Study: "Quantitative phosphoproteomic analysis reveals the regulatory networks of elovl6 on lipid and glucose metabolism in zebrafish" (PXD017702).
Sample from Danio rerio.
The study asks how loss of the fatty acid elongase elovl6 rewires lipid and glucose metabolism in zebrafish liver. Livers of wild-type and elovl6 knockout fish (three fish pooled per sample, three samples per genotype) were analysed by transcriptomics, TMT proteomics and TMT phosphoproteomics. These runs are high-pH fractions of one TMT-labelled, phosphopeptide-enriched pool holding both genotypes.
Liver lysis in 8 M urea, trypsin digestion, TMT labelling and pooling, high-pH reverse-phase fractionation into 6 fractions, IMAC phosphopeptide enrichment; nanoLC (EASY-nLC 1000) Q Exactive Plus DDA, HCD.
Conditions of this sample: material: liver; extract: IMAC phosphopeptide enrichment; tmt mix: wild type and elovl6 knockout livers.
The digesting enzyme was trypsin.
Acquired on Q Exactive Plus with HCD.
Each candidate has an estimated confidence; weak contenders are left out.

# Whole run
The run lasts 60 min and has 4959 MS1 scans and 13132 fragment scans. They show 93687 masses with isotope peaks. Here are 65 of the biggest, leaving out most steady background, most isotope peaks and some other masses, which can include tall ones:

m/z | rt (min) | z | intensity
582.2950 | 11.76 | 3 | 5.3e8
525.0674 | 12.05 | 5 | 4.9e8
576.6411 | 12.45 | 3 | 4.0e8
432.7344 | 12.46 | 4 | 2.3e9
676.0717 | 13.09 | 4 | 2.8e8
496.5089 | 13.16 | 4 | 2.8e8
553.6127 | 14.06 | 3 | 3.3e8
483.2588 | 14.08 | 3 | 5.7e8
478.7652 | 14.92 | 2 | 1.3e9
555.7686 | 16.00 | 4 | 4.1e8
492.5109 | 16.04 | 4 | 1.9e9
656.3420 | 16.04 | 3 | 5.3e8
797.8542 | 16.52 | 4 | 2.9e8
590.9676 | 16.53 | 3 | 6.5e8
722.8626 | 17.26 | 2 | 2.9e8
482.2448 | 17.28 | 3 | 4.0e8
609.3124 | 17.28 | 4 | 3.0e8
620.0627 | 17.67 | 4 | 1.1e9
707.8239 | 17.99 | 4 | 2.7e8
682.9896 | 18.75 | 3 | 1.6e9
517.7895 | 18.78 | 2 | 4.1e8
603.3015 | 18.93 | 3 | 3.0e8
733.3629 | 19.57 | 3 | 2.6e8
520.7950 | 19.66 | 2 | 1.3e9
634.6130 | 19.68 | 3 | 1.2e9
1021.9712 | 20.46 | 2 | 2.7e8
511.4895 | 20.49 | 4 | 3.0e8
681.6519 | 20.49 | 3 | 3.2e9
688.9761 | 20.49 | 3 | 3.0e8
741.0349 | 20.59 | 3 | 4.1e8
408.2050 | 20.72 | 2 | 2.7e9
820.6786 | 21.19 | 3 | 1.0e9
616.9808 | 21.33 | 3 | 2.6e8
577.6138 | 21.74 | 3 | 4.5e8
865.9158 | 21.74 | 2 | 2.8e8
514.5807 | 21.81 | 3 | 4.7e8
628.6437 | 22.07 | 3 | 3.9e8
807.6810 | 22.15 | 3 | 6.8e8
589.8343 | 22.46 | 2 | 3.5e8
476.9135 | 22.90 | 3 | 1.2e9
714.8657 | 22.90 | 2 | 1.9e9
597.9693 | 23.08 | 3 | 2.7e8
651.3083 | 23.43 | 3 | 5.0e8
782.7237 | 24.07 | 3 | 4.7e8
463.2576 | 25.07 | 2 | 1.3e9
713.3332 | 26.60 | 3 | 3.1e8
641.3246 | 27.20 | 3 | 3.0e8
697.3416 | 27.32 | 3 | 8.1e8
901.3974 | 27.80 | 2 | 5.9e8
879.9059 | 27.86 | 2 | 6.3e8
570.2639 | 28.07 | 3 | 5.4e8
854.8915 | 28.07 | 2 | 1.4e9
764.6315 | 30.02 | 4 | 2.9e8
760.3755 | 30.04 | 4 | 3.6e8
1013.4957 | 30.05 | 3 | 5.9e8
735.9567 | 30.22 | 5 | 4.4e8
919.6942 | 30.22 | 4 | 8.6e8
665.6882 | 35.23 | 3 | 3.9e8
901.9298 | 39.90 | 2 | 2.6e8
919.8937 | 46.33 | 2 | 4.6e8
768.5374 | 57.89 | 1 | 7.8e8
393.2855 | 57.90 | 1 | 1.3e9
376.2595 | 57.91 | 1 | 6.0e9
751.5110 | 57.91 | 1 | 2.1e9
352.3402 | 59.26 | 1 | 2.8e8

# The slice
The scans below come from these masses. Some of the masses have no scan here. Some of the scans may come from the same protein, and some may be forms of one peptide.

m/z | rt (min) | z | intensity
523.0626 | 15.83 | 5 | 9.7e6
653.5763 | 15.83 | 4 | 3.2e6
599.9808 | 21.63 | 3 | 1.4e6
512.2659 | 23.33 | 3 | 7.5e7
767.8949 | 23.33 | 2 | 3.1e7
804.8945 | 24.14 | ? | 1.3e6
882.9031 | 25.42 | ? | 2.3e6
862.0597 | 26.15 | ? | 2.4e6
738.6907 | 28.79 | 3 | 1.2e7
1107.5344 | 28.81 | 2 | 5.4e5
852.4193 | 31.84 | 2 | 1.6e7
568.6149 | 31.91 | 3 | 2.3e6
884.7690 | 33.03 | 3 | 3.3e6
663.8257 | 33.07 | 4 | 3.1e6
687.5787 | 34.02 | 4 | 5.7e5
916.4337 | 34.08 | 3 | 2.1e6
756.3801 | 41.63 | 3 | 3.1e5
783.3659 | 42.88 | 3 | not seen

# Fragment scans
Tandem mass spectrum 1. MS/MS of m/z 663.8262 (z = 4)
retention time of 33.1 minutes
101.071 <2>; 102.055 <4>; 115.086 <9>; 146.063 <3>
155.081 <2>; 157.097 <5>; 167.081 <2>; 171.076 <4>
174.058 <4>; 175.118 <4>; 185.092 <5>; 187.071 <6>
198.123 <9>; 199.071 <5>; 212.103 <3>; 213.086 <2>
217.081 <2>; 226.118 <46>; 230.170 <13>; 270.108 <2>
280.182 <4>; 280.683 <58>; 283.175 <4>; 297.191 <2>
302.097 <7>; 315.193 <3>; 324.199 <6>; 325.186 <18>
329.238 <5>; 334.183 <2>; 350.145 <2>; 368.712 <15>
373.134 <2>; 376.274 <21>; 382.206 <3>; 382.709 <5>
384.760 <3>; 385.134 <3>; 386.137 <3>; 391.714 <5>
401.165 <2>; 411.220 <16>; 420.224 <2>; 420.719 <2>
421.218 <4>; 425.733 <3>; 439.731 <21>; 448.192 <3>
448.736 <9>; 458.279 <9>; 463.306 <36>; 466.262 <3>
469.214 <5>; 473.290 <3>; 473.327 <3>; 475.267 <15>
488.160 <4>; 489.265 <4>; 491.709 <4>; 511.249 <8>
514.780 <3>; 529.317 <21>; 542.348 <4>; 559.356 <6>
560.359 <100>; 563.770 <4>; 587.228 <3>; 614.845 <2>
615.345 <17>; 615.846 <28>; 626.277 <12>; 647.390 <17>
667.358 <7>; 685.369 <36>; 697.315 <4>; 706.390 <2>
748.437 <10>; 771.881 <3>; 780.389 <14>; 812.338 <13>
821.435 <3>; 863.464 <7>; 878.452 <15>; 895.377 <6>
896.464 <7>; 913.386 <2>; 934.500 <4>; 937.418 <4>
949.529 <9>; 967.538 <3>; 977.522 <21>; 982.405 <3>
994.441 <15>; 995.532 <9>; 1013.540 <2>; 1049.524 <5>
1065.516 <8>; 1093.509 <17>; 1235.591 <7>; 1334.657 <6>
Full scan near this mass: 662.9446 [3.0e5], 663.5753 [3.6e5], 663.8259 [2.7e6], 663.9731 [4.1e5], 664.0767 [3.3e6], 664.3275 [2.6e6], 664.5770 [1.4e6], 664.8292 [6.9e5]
Candidates, best first:
  (tmt)-VEASS(ph)PGGVPQVGEDADTSPSK(tmt) (tentative, 60%)
  (tmt)-VEAS(ph)SPGGVPQVGEDADTSPSK(tmt) (doubtful, 35%)
The peaks do not settle the modification site.
Source protein: Nuclear receptor corepressor 1 isoform X1 (ncor1, A0A8M3B2M9)
Assignments, assuming the first:
y3	560.359
y3^2	280.683
int. PQ	226.118
y2	463.306
b5-H3PO4	685.369
y1	376.274
b3	529.317
int. VPQ	325.186
y4	647.390
b9	1093.509
b8	994.441
y13^2	780.389
tag ion	230.170
int. PQVGED	626.277
y5	748.437
b2	458.279
int. PQ-CO	198.123
b9-H3PO4	995.532
int. PQVGE	511.249
a9	1065.516
b8-H3PO4	896.464
y6	863.464
y10	1235.591
int. GED	302.097
int. GE	187.071
y11	1334.657
y4^2	324.199
int. SP	185.092
int. DT-H2O	199.071
int. GV	157.097
y8	1049.524
b1	329.238
Imm-E	102.055
y7	934.500
y3-H2O	542.348
b7	937.418
int. GVPQ	382.206
y4-H2O^2	315.193
int. PGG	212.103
y13-NH3^2	771.881
int. SP-H2O	167.081
int. VGED	401.165
int. PG	155.081
int. DT	217.081
int. GEDA	373.134
Imm-Q	101.071

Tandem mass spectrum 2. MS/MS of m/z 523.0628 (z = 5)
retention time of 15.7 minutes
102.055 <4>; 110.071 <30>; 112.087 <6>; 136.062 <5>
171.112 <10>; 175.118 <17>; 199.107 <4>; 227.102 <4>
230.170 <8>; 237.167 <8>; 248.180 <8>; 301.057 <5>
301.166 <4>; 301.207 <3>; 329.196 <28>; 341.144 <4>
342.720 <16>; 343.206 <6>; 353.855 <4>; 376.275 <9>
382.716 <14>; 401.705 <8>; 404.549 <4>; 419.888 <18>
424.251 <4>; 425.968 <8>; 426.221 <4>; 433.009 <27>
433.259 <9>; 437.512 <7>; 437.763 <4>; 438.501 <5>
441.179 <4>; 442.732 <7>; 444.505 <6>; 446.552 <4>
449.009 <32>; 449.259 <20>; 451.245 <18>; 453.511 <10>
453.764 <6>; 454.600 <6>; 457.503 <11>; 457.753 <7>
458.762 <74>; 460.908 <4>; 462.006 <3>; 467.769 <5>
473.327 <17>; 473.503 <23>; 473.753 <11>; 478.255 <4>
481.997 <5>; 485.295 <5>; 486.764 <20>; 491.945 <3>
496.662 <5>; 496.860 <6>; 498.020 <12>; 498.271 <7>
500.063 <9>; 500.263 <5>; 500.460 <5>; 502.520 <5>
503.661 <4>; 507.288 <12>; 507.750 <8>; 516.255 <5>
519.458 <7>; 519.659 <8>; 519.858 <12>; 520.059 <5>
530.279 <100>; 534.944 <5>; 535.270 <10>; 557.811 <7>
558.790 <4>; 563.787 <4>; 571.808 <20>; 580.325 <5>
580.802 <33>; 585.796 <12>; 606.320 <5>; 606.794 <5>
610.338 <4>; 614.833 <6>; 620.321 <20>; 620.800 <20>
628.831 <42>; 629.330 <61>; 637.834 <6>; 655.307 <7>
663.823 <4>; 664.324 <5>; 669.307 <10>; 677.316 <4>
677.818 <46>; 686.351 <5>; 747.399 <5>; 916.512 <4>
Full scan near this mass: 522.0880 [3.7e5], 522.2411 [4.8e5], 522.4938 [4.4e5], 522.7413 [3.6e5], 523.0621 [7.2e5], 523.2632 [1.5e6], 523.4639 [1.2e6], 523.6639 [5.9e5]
Candidates, best first:
  (tmt)-ALNRYS(ph)PENPTSAHHQRPAR (confident, 98%)
Source protein: Nuclear receptor corepressor 1 isoform X1 (ncor1, A0A8M3B2M9)
Assignments:
y9^2	530.279
b6-H3PO4^2	458.762
y11^2	629.330
b9^2	677.818
b9-H3PO4^2	628.831
y10^2	580.802
Imm-H	110.071
y11-H2O^2	620.321
b8^2	620.800
y8^2	486.764
b8-H3PO4^2	571.808
y7^2	451.245
y11^3	419.888
y1	175.118
b4^2	342.720
y6^2	382.716
b7-H3PO4^2	507.288
p-NH3^5 iso1	519.858
int. PT-CO	171.112
b9-NH3^2	669.307
p-NH3^5	519.659
tag ion	230.170
b6^2	507.750
y7-NH3^2	442.732
p-H2O^5	519.458
y3	343.206
Imm-R-NH3	112.087
y6-NH3	747.399
p-NH3^5 iso2	520.059
y12^2	686.351
y5-NH3	610.338
y7^3	301.166
int. PT	199.107
b6-H3PO4	916.512
y9^3	353.855
int. PEN	341.144
b5^2	424.251
y8-NH3^2	478.255
Imm-E	102.055
int. PE	227.102
b1	301.207

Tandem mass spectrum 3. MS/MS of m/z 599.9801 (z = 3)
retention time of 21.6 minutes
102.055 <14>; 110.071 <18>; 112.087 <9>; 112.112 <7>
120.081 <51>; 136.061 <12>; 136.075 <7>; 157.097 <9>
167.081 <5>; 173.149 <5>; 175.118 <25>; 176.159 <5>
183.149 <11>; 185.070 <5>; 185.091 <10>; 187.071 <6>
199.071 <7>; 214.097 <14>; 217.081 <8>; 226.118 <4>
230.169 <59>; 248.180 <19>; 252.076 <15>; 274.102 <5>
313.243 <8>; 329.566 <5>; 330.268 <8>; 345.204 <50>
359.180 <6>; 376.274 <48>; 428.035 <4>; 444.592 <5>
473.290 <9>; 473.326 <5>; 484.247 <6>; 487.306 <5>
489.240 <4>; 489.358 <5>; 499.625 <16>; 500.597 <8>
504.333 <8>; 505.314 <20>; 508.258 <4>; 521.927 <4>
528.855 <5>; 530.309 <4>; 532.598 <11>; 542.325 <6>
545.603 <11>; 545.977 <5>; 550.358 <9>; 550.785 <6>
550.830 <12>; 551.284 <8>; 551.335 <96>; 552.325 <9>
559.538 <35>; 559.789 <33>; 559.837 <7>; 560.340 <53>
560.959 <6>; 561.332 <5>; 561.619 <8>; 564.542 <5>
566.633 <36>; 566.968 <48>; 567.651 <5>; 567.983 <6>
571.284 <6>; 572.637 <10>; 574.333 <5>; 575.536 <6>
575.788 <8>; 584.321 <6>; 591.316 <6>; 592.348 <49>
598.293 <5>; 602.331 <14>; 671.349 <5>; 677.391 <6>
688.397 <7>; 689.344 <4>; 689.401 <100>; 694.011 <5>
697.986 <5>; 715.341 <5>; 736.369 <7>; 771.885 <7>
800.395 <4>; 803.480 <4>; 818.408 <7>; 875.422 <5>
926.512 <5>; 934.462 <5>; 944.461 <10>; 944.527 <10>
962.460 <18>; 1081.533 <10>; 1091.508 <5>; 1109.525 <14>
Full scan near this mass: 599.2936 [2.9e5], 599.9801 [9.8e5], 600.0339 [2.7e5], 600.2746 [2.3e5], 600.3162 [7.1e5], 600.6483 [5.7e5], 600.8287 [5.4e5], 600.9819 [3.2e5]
Candidates, best first:
  EDK(tmt)SEGSFPSEK(tmt) (confident, 99%)
Source protein: Nuclear receptor corepressor 1 isoform X1 (ncor1, A0A8M3B2M9)
Assignments:
y4	689.401
tag ion	230.169
Imm-F	120.081
y4^2	345.204
y3	592.348
y1	376.274
y2	505.314
b7	962.460
b3	602.331
b8	1109.525
a1	102.055
a8	1081.533
a2	217.081
b5	818.408
b3-H2O	584.321
a7	934.462
a3	574.333
b6	875.422
int. SEG	274.102
b8-H2O	1091.508
y2-H2O	487.306
b4-H2O	671.349
b5-H2O	800.395

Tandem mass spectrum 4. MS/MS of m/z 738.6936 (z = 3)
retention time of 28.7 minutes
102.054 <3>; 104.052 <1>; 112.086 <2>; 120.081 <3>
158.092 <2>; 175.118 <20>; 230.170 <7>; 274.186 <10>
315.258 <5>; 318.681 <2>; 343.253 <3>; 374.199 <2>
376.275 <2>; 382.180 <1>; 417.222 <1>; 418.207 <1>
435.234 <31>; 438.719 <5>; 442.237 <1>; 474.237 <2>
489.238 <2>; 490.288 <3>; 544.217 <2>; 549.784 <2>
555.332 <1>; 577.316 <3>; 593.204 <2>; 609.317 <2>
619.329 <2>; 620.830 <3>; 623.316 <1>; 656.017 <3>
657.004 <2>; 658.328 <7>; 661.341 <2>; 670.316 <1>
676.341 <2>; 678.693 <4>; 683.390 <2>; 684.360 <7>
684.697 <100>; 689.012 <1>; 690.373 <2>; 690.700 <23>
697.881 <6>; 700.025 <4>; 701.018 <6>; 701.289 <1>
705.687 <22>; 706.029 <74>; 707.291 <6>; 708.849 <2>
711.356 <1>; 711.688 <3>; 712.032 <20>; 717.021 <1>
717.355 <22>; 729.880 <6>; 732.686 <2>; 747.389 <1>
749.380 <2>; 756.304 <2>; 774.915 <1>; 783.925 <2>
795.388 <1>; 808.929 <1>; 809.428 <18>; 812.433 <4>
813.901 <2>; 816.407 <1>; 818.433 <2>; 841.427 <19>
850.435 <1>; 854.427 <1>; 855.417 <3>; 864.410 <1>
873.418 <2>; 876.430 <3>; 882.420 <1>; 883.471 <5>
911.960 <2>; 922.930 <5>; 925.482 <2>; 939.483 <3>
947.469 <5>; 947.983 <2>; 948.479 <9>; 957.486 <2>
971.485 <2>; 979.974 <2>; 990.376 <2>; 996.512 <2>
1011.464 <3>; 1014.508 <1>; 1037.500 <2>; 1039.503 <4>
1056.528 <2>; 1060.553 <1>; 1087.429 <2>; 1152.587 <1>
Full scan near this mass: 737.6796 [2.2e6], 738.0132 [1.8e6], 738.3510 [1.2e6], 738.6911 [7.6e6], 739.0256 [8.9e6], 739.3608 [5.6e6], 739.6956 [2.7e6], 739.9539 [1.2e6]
Candidates, best first:
  (tmt)-LM(ox)EQEALGGAGRPGS(ph)PYR (confident, 99%)
Source protein: Nuclear receptor corepressor 1 isoform X1 (ncor1, A0A8M3B2M9)
Assignments:
p-H3PO4^3	706.029
y3	435.234
p-CH4SO^3	717.355
y1	175.118
b15-H3PO4^2	841.427
tag ion	230.170
y6-H3PO4	658.328
b12^2	729.880
b6	947.469
b6-CH4SO	883.471
a1	315.258
b5-CH4SO	812.433
y13-H3PO4^2	620.830
b5	876.430
Imm-E	102.054
b1	343.253
b17-H2O^2	1011.464
b2	490.288
y6	756.304
y15-H3PO4^2	749.380
y11-H3PO4	1056.528
p-H2O^3	732.686
Imm-R-NH3	112.086
y1-NH3	158.092
b3	619.329
y16-H3PO4^2	813.901
b17-H3PO4^2	971.485
b4-CH4SO	683.390
b4	747.389
b3-CH4SO	555.332
Imm-M	104.052
b7	1060.553
y3-H2O	417.222
y3-NH3	418.207

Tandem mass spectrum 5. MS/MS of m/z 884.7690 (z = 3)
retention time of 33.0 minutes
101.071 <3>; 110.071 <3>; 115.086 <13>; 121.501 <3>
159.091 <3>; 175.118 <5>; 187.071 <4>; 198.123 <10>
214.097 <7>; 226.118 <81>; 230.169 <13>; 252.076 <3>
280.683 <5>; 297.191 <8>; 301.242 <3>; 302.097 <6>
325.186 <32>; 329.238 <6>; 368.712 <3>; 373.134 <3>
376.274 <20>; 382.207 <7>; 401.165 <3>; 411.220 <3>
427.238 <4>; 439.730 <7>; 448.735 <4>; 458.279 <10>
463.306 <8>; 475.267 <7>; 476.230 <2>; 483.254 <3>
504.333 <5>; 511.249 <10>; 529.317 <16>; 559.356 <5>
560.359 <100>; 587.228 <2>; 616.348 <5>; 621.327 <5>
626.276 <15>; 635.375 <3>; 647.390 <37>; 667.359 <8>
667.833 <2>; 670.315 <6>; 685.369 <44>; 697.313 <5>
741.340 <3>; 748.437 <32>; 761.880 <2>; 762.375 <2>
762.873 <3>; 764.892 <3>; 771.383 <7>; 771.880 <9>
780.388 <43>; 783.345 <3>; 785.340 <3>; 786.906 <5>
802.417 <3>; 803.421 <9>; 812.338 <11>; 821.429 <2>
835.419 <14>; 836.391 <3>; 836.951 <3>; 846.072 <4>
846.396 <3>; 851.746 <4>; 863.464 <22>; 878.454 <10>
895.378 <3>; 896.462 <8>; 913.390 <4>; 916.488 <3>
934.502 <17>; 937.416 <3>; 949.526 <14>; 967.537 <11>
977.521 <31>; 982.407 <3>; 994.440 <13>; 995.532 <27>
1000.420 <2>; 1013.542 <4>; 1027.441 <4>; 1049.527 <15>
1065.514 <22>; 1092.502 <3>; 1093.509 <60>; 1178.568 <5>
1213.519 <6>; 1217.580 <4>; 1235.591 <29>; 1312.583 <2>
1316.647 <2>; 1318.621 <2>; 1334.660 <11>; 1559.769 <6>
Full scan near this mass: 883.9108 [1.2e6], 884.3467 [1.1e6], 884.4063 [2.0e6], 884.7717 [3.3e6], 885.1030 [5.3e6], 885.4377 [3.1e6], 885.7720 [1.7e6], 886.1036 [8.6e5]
Candidates, best first:
  (tmt)-VEASS(ph)PGGVPQVGEDADTSPSK(tmt) (confident, 98%)
Source protein: Nuclear receptor corepressor 1 isoform X1 (ncor1, A0A8M3B2M9)
Assignments:
y3	560.359
int. PQ	226.118
b9	1093.509
b5-H3PO4	685.369
y13^2	780.388
y4	647.390
int. VPQ	325.186
y5	748.437
y10	1235.591
b9-H3PO4	995.532
y6	863.464
a9	1065.514
y1	376.274
y7	934.502
b3	529.317
y8	1049.527
int. PQVGED	626.276
b8	994.440
tag ion	230.169
y11	1334.660
int. PQVGE	511.249
int. PQ-CO	198.123
b2	458.279
y13-NH3^2	771.880
b8-H3PO4	896.462
y2	463.306
y13-H2O^2	771.383
int. GVPQ	382.207
b1	329.238
int. GED	302.097
y13	1559.769
b4	616.348
y3^2	280.683
y9	1178.568
int. GE	187.071
y10-H2O	1217.580
b7	937.416
int. GEDA	373.134
b5	783.345
a1	301.242
int. VGED	401.165
Imm-Q	101.071
y7-H2O	916.488
b11	1318.621
y11^2	667.833
y11-H2O	1316.647

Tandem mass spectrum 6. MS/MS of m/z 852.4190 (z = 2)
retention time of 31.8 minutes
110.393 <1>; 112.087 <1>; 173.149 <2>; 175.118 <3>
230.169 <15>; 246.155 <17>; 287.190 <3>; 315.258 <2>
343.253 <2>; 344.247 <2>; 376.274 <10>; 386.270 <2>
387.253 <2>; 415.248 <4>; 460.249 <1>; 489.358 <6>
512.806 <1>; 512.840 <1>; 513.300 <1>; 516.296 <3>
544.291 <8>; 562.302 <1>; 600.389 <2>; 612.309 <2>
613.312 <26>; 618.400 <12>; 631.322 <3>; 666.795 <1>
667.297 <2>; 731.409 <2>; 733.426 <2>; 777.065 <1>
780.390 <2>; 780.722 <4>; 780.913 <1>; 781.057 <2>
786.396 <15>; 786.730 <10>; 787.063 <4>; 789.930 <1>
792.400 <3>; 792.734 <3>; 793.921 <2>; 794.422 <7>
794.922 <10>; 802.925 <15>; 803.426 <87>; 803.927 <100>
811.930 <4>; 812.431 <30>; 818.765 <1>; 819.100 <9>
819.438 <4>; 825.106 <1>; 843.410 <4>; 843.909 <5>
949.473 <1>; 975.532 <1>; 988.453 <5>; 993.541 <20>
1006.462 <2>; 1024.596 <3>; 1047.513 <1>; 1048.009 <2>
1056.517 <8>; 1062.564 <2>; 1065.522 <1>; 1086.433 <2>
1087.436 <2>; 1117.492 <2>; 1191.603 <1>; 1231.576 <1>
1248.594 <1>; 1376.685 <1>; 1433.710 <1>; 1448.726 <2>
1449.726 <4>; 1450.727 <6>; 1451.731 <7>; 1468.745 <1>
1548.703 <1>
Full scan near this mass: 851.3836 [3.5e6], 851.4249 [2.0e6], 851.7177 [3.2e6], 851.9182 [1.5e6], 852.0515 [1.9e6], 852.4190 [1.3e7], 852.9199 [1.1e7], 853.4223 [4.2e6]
Candidates, best first:
  (tmt)-GQES(ph)PYDELK(tmt) (confident, 99%)
Source protein: Nuclear receptor corepressor 1 isoform X1 (ncor1, A0A8M3B2M9)
Assignments:
p-H3PO4^2 iso1	803.927
p-H3PO4^2	803.426
b4-H3PO4	613.312
y6	993.541
tag ion	230.169
y3	618.400
y1	376.274
b3	544.291
y2	489.358
p-NH3^2	843.909
b7-H3PO4	988.453
b2	415.248
p-H2O^2	843.410
b1	287.190
a3	516.296
b7 iso1	1087.436
y7-H3PO4	1062.564
y4	733.426
y3-H2O	600.389
b8-H3PO4	1117.492
b7	1086.433
a2	387.253
y8-H3PO4	1191.603
y6-H2O	975.532

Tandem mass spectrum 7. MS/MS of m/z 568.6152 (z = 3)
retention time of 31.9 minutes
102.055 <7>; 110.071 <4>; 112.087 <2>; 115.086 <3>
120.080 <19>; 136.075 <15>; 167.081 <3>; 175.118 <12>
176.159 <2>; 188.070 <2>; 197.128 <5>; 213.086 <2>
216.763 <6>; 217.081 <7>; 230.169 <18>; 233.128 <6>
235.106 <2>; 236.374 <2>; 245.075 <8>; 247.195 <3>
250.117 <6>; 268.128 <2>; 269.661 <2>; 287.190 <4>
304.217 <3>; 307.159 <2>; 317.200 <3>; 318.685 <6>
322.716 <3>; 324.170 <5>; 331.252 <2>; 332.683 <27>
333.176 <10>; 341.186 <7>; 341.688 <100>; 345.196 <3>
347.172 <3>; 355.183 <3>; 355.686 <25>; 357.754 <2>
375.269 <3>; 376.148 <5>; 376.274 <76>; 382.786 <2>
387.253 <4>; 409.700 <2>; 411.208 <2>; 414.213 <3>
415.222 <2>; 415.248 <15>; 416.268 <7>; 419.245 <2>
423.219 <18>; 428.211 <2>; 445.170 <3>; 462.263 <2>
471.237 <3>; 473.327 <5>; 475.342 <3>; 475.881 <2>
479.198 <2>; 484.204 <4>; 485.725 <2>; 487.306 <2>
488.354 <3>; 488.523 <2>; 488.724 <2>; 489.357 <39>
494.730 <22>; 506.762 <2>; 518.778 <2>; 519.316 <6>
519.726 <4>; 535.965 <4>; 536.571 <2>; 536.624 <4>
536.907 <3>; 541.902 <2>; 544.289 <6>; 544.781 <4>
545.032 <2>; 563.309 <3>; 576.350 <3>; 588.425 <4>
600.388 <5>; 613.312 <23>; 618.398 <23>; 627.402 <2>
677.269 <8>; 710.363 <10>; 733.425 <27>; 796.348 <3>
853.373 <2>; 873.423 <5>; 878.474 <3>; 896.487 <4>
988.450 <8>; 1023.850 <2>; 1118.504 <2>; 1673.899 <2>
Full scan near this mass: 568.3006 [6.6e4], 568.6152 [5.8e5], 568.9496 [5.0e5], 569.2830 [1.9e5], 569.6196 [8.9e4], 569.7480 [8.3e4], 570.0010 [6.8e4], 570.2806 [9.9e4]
The same neutral mass as scan 6, in a different charge state and at about the same time. Recurring here: that scan's b1, b2, b3, y1, y2, y3 and y4.
Candidates, best first:
  (tmt)-GQES(ph)PYDELK(tmt) (confident, 99%)
Source protein: Nuclear receptor corepressor 1 isoform X1 (ncor1, A0A8M3B2M9)
Assignments:
y1	376.274
y2	489.357
y4	733.425
y3	618.398
b4-H3PO4	613.312
tag ion	230.169
Imm-Y	136.075
b2	415.248
b5-H3PO4	710.363
b7-H3PO4	988.450
Imm-E	102.055
b3	544.289
y3-H2O	600.388
b6-H3PO4	873.423
int. PYD	376.148
b1	287.190
y5	896.487
a2	387.253
y5-H2O	878.474

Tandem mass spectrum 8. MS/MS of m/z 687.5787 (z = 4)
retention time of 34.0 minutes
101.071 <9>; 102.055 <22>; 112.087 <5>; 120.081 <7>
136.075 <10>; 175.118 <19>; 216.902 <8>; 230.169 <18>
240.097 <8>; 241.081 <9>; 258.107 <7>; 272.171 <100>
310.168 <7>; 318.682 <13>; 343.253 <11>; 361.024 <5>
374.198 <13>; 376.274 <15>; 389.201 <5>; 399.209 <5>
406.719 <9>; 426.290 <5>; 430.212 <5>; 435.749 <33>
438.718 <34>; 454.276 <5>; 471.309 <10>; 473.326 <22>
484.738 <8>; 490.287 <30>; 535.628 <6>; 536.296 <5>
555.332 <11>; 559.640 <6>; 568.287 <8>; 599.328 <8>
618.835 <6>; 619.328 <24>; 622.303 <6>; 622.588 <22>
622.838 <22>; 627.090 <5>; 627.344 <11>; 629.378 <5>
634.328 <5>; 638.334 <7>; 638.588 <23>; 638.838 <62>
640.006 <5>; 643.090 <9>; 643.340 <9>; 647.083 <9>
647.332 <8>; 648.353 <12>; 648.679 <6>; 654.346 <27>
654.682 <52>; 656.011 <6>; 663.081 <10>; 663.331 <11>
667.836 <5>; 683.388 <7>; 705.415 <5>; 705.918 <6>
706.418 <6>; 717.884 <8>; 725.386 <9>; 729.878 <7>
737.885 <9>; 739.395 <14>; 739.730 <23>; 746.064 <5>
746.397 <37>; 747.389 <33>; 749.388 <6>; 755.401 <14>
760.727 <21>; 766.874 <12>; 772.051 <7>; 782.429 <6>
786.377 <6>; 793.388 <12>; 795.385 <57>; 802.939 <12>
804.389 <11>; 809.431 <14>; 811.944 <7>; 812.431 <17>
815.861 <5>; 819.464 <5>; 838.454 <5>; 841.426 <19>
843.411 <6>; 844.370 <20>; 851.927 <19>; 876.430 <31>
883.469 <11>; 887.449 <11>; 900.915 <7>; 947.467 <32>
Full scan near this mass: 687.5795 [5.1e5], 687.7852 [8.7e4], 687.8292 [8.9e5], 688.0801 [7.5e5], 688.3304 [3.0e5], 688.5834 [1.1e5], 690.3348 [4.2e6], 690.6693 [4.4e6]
Against scan 4, the neutral mass is about 533.23 Da heavier. The peaks in common include that scan's b1, b2, b3, b4, b5, b6, b12^2 and y1.
Candidates, best first:
  (tmt)-LM(ox)EQEALGGAGRPGS(ph)PYRLS(ph)PR (confident, 99%)
Source protein: Nuclear receptor corepressor 1 isoform X1 (ncor1, A0A8M3B2M9)
Assignments:
y2	272.171
y15-H3PO4^2	795.385
b4	747.389
y7-H3PO4^2	435.749
b6	947.467
b5	876.430
b2	490.287
b3	619.328
Imm-E	102.055
y15^2	844.370
y16-H3PO4^2	851.927
y1	175.118
b15-H3PO4^2	841.426
tag ion	230.169
b5-CH4SO	812.431
y14-H3PO4^2	766.874
b6-CH4SO	883.469
b3-CH4SO	555.332
b1	343.253
p-H3PO4^4 iso1	663.331
y17-H3PO4^2	887.449
Imm-Y	136.075
p-H3PO4^4	663.081
Imm-Q	101.071
y7^2	484.738
b4-CH4SO	683.388
b12^2	729.878
y16^2	900.915
b2-CH4SO	426.290
y4-H3PO4	454.276
y14^2	815.861
Imm-R-NH3	112.087

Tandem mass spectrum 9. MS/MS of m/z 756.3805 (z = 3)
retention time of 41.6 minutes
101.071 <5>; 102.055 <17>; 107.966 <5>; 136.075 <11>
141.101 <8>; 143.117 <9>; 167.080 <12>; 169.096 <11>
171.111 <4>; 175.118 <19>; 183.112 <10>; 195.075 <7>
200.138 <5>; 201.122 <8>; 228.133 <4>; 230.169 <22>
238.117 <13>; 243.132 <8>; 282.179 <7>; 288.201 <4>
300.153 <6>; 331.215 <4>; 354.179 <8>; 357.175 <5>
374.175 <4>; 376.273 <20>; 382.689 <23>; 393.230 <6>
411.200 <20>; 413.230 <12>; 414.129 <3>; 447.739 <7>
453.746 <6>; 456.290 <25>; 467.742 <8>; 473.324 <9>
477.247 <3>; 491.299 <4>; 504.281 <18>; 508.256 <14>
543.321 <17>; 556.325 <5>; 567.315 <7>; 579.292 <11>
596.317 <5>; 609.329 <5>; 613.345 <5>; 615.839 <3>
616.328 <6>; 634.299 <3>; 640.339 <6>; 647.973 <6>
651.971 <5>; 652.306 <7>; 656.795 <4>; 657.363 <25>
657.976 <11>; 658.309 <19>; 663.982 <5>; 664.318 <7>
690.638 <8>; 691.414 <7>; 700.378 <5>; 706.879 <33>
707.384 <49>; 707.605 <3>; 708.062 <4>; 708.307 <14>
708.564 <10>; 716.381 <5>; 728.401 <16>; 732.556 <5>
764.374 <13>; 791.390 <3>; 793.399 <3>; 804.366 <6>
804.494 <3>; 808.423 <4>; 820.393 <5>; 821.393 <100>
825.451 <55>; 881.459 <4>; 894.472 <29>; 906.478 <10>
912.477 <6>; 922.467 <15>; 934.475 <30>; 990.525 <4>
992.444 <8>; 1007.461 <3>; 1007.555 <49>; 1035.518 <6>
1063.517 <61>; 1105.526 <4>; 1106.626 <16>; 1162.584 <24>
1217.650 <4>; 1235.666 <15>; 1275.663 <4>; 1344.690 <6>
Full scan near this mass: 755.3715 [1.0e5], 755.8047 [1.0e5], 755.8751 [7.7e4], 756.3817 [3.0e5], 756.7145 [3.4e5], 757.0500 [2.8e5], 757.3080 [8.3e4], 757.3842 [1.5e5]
Candidates, best first:
  (tmt)-YDAQGGIEVIS(ph)PANSPALR (confident, 99%)
Source protein: Nuclear receptor corepressor 1 isoform X1 (ncor1, A0A8M3B2M9)
Assignments:
b6	821.393
b8	1063.517
y8	825.451
y10-H3PO4	1007.555
b7	934.475
y9-H3PO4	894.472
y6	657.363
y4	456.290
b9	1162.584
tag ion	230.169
y1	175.118
y10-H3PO4^2	504.281
Imm-E	102.055
y5	543.321
y11-H3PO4	1106.626
y7	728.401
y12-H3PO4	1235.666
b2	508.256
b5	764.374
y8^2	413.230
int. PA	169.096
b3	579.292
Imm-Y	136.075
a7	906.478
int. GI-CO	143.117
int. IE	243.132
y9	992.444
int. PA-CO	141.101
y9-H3PO4^2	447.739
int. PAL	282.179
b6-NH3	804.366
b1	393.230
y6-NH3	640.339
int. GIE	300.153
b11-H3PO4	1344.690
a8	1035.518
Imm-Q	101.071
int. GGIE	357.175
int. GI	171.111
y10	1105.526
b10	1275.663
y8-NH3	808.423
int. GGI	228.133
y2	288.201
a6	793.399

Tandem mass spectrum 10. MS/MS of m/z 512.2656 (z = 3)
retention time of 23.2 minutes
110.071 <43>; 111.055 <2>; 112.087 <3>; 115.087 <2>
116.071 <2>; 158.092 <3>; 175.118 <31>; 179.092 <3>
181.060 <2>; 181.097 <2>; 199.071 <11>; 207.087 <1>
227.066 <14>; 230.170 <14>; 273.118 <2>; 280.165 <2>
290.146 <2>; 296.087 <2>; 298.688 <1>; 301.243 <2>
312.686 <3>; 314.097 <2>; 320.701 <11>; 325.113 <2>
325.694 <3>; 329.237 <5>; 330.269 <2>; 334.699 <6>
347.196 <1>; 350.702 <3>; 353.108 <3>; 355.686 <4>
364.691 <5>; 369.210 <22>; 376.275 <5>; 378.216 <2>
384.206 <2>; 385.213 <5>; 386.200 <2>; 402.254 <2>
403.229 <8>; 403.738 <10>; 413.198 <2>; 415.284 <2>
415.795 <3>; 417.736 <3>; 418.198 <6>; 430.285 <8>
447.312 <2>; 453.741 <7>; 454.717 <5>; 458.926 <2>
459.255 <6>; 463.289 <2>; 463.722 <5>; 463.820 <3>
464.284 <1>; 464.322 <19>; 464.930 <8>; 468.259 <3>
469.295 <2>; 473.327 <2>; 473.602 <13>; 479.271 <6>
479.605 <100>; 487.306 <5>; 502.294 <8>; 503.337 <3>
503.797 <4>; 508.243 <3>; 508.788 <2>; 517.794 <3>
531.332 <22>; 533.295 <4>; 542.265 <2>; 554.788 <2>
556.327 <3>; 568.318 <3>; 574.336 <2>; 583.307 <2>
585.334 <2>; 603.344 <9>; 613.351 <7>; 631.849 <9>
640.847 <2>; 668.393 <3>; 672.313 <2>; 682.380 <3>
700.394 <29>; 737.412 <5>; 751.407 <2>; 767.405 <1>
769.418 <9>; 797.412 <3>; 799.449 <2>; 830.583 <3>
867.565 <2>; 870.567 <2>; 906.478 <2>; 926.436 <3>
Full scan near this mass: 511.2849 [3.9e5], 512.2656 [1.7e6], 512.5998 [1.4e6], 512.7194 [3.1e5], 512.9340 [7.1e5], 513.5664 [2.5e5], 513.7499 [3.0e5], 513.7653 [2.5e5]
Candidates, best first:
  (tmt)-VTTHS(ph)PTVLDR (confident, 99%)
Source protein: Nuclear receptor corepressor 1 isoform X1 (ncor1, A0A8M3B2M9)
Assignments:
p-H3PO4^3	479.605
Imm-H	110.071
y1	175.118
y6	700.394
b5-H3PO4^2	369.210
b3	531.332
tag ion	230.170
y5	603.344
y7-H3PO4	769.418
b10-H3PO4^2	631.849
y4	502.294
b2	430.285
y3	403.229
y8-H3PO4^2	453.741
b4^2	334.699
b5^2	418.198
b5-H3PO4	737.412
b1	329.237
b7-H3PO4^2	468.259
a3	503.337
b8-H3PO4^2	517.794
b7-H2O^2	508.243
y6^2	350.702
y6-H2O	682.380
Imm-R-NH3	112.087
b6-H3PO4^2	417.736
y1-NH3	158.092
b4-H2O^2	325.694
b4	668.393
y8-H3PO4	906.478
y2-NH3	273.118
y10-H3PO4^2	554.788
y3-NH3	386.200
y2	290.146
b9-H3PO4^2	574.336
a1	301.243
y5-H2O	585.334

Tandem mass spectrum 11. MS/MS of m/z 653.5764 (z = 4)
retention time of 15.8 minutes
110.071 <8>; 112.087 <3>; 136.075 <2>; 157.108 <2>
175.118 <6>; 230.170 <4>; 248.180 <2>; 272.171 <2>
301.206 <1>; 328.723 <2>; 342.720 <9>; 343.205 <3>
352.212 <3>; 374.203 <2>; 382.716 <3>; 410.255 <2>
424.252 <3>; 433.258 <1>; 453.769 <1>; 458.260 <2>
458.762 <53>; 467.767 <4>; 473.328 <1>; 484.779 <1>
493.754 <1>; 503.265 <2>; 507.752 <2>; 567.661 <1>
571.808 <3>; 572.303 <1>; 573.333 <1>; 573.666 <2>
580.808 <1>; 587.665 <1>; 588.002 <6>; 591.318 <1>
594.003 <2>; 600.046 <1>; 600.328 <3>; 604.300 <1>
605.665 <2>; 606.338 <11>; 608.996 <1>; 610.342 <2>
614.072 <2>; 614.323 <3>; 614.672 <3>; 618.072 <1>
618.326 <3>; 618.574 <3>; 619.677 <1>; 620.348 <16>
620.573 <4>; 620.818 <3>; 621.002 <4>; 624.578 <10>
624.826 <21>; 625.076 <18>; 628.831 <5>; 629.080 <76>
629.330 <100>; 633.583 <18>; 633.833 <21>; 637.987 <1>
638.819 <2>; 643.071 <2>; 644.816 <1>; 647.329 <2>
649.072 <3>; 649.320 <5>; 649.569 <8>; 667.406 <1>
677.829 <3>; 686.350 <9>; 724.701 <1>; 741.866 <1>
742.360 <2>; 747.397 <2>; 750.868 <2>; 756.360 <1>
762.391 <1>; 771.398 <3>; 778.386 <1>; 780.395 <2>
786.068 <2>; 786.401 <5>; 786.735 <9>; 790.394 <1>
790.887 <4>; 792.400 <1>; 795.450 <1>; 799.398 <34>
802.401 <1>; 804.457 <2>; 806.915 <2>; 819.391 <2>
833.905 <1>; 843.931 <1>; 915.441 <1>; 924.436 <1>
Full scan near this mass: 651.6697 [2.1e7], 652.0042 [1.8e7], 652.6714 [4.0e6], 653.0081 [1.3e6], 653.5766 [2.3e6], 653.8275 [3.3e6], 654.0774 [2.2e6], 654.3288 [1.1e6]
The same neutral mass as scan 2, in a different charge state and at about the same time. Recurring here: scan 2's b6^2, b9^2, y1, y3, y6^2, y10^2, y11^2 and y12^2.
Candidates, best first:
  (tmt)-ALNRYS(ph)PENPTSAHHQRPAR (confident, 99%)
Source protein: Nuclear receptor corepressor 1 isoform X1 (ncor1, A0A8M3B2M9)
Assignments:
y11^2	629.330
p-H3PO4^4	629.080
b6-H3PO4^2	458.762
y14^2	799.398
b4^2	342.720
y12^2	686.350
Imm-H	110.071
p-NH3^4 iso1	649.569
y1	175.118
b9-H3PO4^2	628.831
p-NH3^4	649.320
y14-NH3^2	790.887
tag ion	230.170
Imm-R-NH3	112.087
y3	343.205
y6^2	382.716
y11-NH3^2	620.818
b9^2	677.829
p-H2O^4	649.072
b12-H3PO4^2	771.398
b5^2	424.252
b8-H3PO4^2	571.808
y5-NH3	610.342
y6-NH3^2	374.203
y1-H2O	157.108
b13-H3PO4^2	806.915
b6^2	507.752
y13-NH3^2	742.360
y13^2	750.868
Imm-Y	136.075
y6-NH3	747.397
b1	301.206
y10^2	580.808
y15-H3PO4^2	833.905
b4-NH3	667.406
y13-H2O^2	741.866
b14^2	924.436
y14-H2O^2	790.394
b14-H2O^2	915.441

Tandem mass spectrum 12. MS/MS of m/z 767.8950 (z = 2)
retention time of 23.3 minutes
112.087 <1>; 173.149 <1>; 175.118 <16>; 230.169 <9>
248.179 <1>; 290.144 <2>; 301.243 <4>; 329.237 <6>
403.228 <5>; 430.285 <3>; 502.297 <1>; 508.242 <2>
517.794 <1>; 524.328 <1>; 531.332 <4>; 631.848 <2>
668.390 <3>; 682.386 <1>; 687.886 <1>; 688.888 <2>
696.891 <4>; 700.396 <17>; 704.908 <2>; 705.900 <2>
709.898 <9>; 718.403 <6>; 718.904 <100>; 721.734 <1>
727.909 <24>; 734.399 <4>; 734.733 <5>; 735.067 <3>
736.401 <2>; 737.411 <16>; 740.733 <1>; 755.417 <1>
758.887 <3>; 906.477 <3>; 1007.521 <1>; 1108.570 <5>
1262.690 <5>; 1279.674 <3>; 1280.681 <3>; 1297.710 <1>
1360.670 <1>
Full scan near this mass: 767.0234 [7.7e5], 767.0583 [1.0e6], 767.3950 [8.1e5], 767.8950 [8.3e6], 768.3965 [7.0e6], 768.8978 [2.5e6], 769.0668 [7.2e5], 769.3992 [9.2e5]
Same neutral mass as scan 10, at another charge and at about the same time. Shared peaks include that scan's b2, b3, b4, y1, y2, y3, y4 and y6.
Candidates, best first:
  (tmt)-VTTHS(ph)PTVLDR (confident, 98%)
Source protein: Nuclear receptor corepressor 1 isoform X1 (ncor1, A0A8M3B2M9)
Assignments:
p-H3PO4^2	718.904
y6	700.396
y1	175.118
b5-H3PO4	737.411
tag ion	230.169
b1	329.237
y10-H3PO4	1108.570
b10-H3PO4	1262.690
y3	403.228
b3	531.332
a1	301.243
b2	430.285
p-H2O^2	758.887
y8-H3PO4	906.477
b4	668.390
b7-H2O^2	508.242
b10-H3PO4^2	631.848
y2	290.144
y4	502.297
y6-H2O	682.386
Imm-R-NH3	112.087
y9-H3PO4	1007.521
b8-H3PO4^2	517.794
b10	1360.670

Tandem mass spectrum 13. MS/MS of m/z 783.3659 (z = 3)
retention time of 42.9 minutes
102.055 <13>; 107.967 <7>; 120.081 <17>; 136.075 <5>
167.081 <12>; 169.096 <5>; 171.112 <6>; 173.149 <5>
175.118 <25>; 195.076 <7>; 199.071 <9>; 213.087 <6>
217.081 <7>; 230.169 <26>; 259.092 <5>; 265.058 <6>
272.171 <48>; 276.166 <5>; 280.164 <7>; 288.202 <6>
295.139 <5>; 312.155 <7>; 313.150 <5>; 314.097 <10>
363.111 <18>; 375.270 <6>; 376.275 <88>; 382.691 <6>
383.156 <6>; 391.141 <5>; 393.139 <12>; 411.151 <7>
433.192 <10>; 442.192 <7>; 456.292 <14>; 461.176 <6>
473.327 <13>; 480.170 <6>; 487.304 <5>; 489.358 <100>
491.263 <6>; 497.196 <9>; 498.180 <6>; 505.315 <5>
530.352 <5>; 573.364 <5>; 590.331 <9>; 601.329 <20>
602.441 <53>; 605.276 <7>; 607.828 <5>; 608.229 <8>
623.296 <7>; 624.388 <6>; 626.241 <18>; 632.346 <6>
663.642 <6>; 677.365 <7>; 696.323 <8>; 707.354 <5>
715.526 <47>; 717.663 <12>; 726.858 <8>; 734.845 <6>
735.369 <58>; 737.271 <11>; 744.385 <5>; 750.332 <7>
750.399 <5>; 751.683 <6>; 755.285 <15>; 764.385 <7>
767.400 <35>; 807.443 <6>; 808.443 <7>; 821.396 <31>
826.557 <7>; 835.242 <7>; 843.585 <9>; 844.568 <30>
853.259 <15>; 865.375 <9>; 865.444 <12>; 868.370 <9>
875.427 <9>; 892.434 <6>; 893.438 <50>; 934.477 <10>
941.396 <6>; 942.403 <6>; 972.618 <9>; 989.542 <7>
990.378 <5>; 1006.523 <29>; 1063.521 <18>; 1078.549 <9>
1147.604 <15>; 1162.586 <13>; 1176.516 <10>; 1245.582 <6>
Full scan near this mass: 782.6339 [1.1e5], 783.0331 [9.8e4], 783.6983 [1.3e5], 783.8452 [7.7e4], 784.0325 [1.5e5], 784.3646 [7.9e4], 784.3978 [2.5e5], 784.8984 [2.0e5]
Candidates, best first:
  (tmt)-YDAQGGIEVIS(ph)PANS(ph)PALR via the M+1 peak (leaning, 75%)
  (tmt)-YDAQGGIEVIS(ph)PAN(deam)S(ph)PALR (doubtful, 15%)
A deamidated peptide is hard to tell from a heavier isotope of the unmodified one.
Source protein: Nuclear receptor corepressor 1 isoform X1 (ncor1, A0A8M3B2M9)
Assignments, assuming the first:
b6	821.396
tag ion	230.169
y1	175.118
b8	1063.521
y4	456.292
b9	1162.586
Imm-E	102.055
b7	934.477
b5	764.385
y8-H3PO4 iso1	808.443
y5	623.296
y5-H2O	605.276
y2	288.202
y8-H3PO4	807.443
b4	707.354
Imm-Y	136.075

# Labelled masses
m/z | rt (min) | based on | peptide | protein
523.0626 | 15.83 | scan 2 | (tmt)-ALNRYS(ph)PENPTSAHHQRPAR | ncor1
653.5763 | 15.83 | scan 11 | (tmt)-ALNRYS(ph)PENPTSAHHQRPAR | ncor1
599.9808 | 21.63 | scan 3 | EDK(tmt)SEGSFPSEK(tmt) | ncor1
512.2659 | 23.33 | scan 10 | (tmt)-VTTHS(ph)PTVLDR | ncor1
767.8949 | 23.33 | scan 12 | (tmt)-VTTHS(ph)PTVLDR | ncor1
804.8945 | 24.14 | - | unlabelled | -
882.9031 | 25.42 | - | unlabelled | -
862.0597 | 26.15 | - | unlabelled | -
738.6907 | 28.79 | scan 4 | (tmt)-LM(ox)EQEALGGAGRPGS(ph)PYR | ncor1
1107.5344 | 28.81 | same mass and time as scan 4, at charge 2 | (tmt)-LM(ox)EQEALGGAGRPGS(ph)PYR | ncor1
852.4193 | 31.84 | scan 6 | (tmt)-GQES(ph)PYDELK(tmt) | ncor1
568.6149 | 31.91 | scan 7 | (tmt)-GQES(ph)PYDELK(tmt) | ncor1
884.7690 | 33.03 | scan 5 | (tmt)-VEASS(ph)PGGVPQVGEDADTSPSK(tmt) | ncor1
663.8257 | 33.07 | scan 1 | (tmt)-VEASS(ph)PGGVPQVGEDADTSPSK(tmt) (site uncertain) | ncor1
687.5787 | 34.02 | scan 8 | (tmt)-LM(ox)EQEALGGAGRPGS(ph)PYRLS(ph)PR | ncor1
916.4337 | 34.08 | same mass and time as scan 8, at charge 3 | (tmt)-LM(ox)EQEALGGAGRPGS(ph)PYRLS(ph)PR | ncor1
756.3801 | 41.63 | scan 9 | (tmt)-YDAQGGIEVIS(ph)PANSPALR | ncor1
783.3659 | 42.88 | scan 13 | (tmt)-YDAQGGIEVIS(ph)PANS(ph)PALR via the M+1 peak (uncertain) | ncor1

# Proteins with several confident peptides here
- Scans 1, 2, 3, 4, 5, 6, 7, 8, 9, 10, 11, 12 and 13: 8 peptides of Nuclear receptor corepressor 1 isoform X1 (ncor1, A0A8M3B2M9). These scans cover residues 142-163, 777-786, 995-1005, 1019-1040, 1977-2007 and 2104-2123 of its 2438 residues.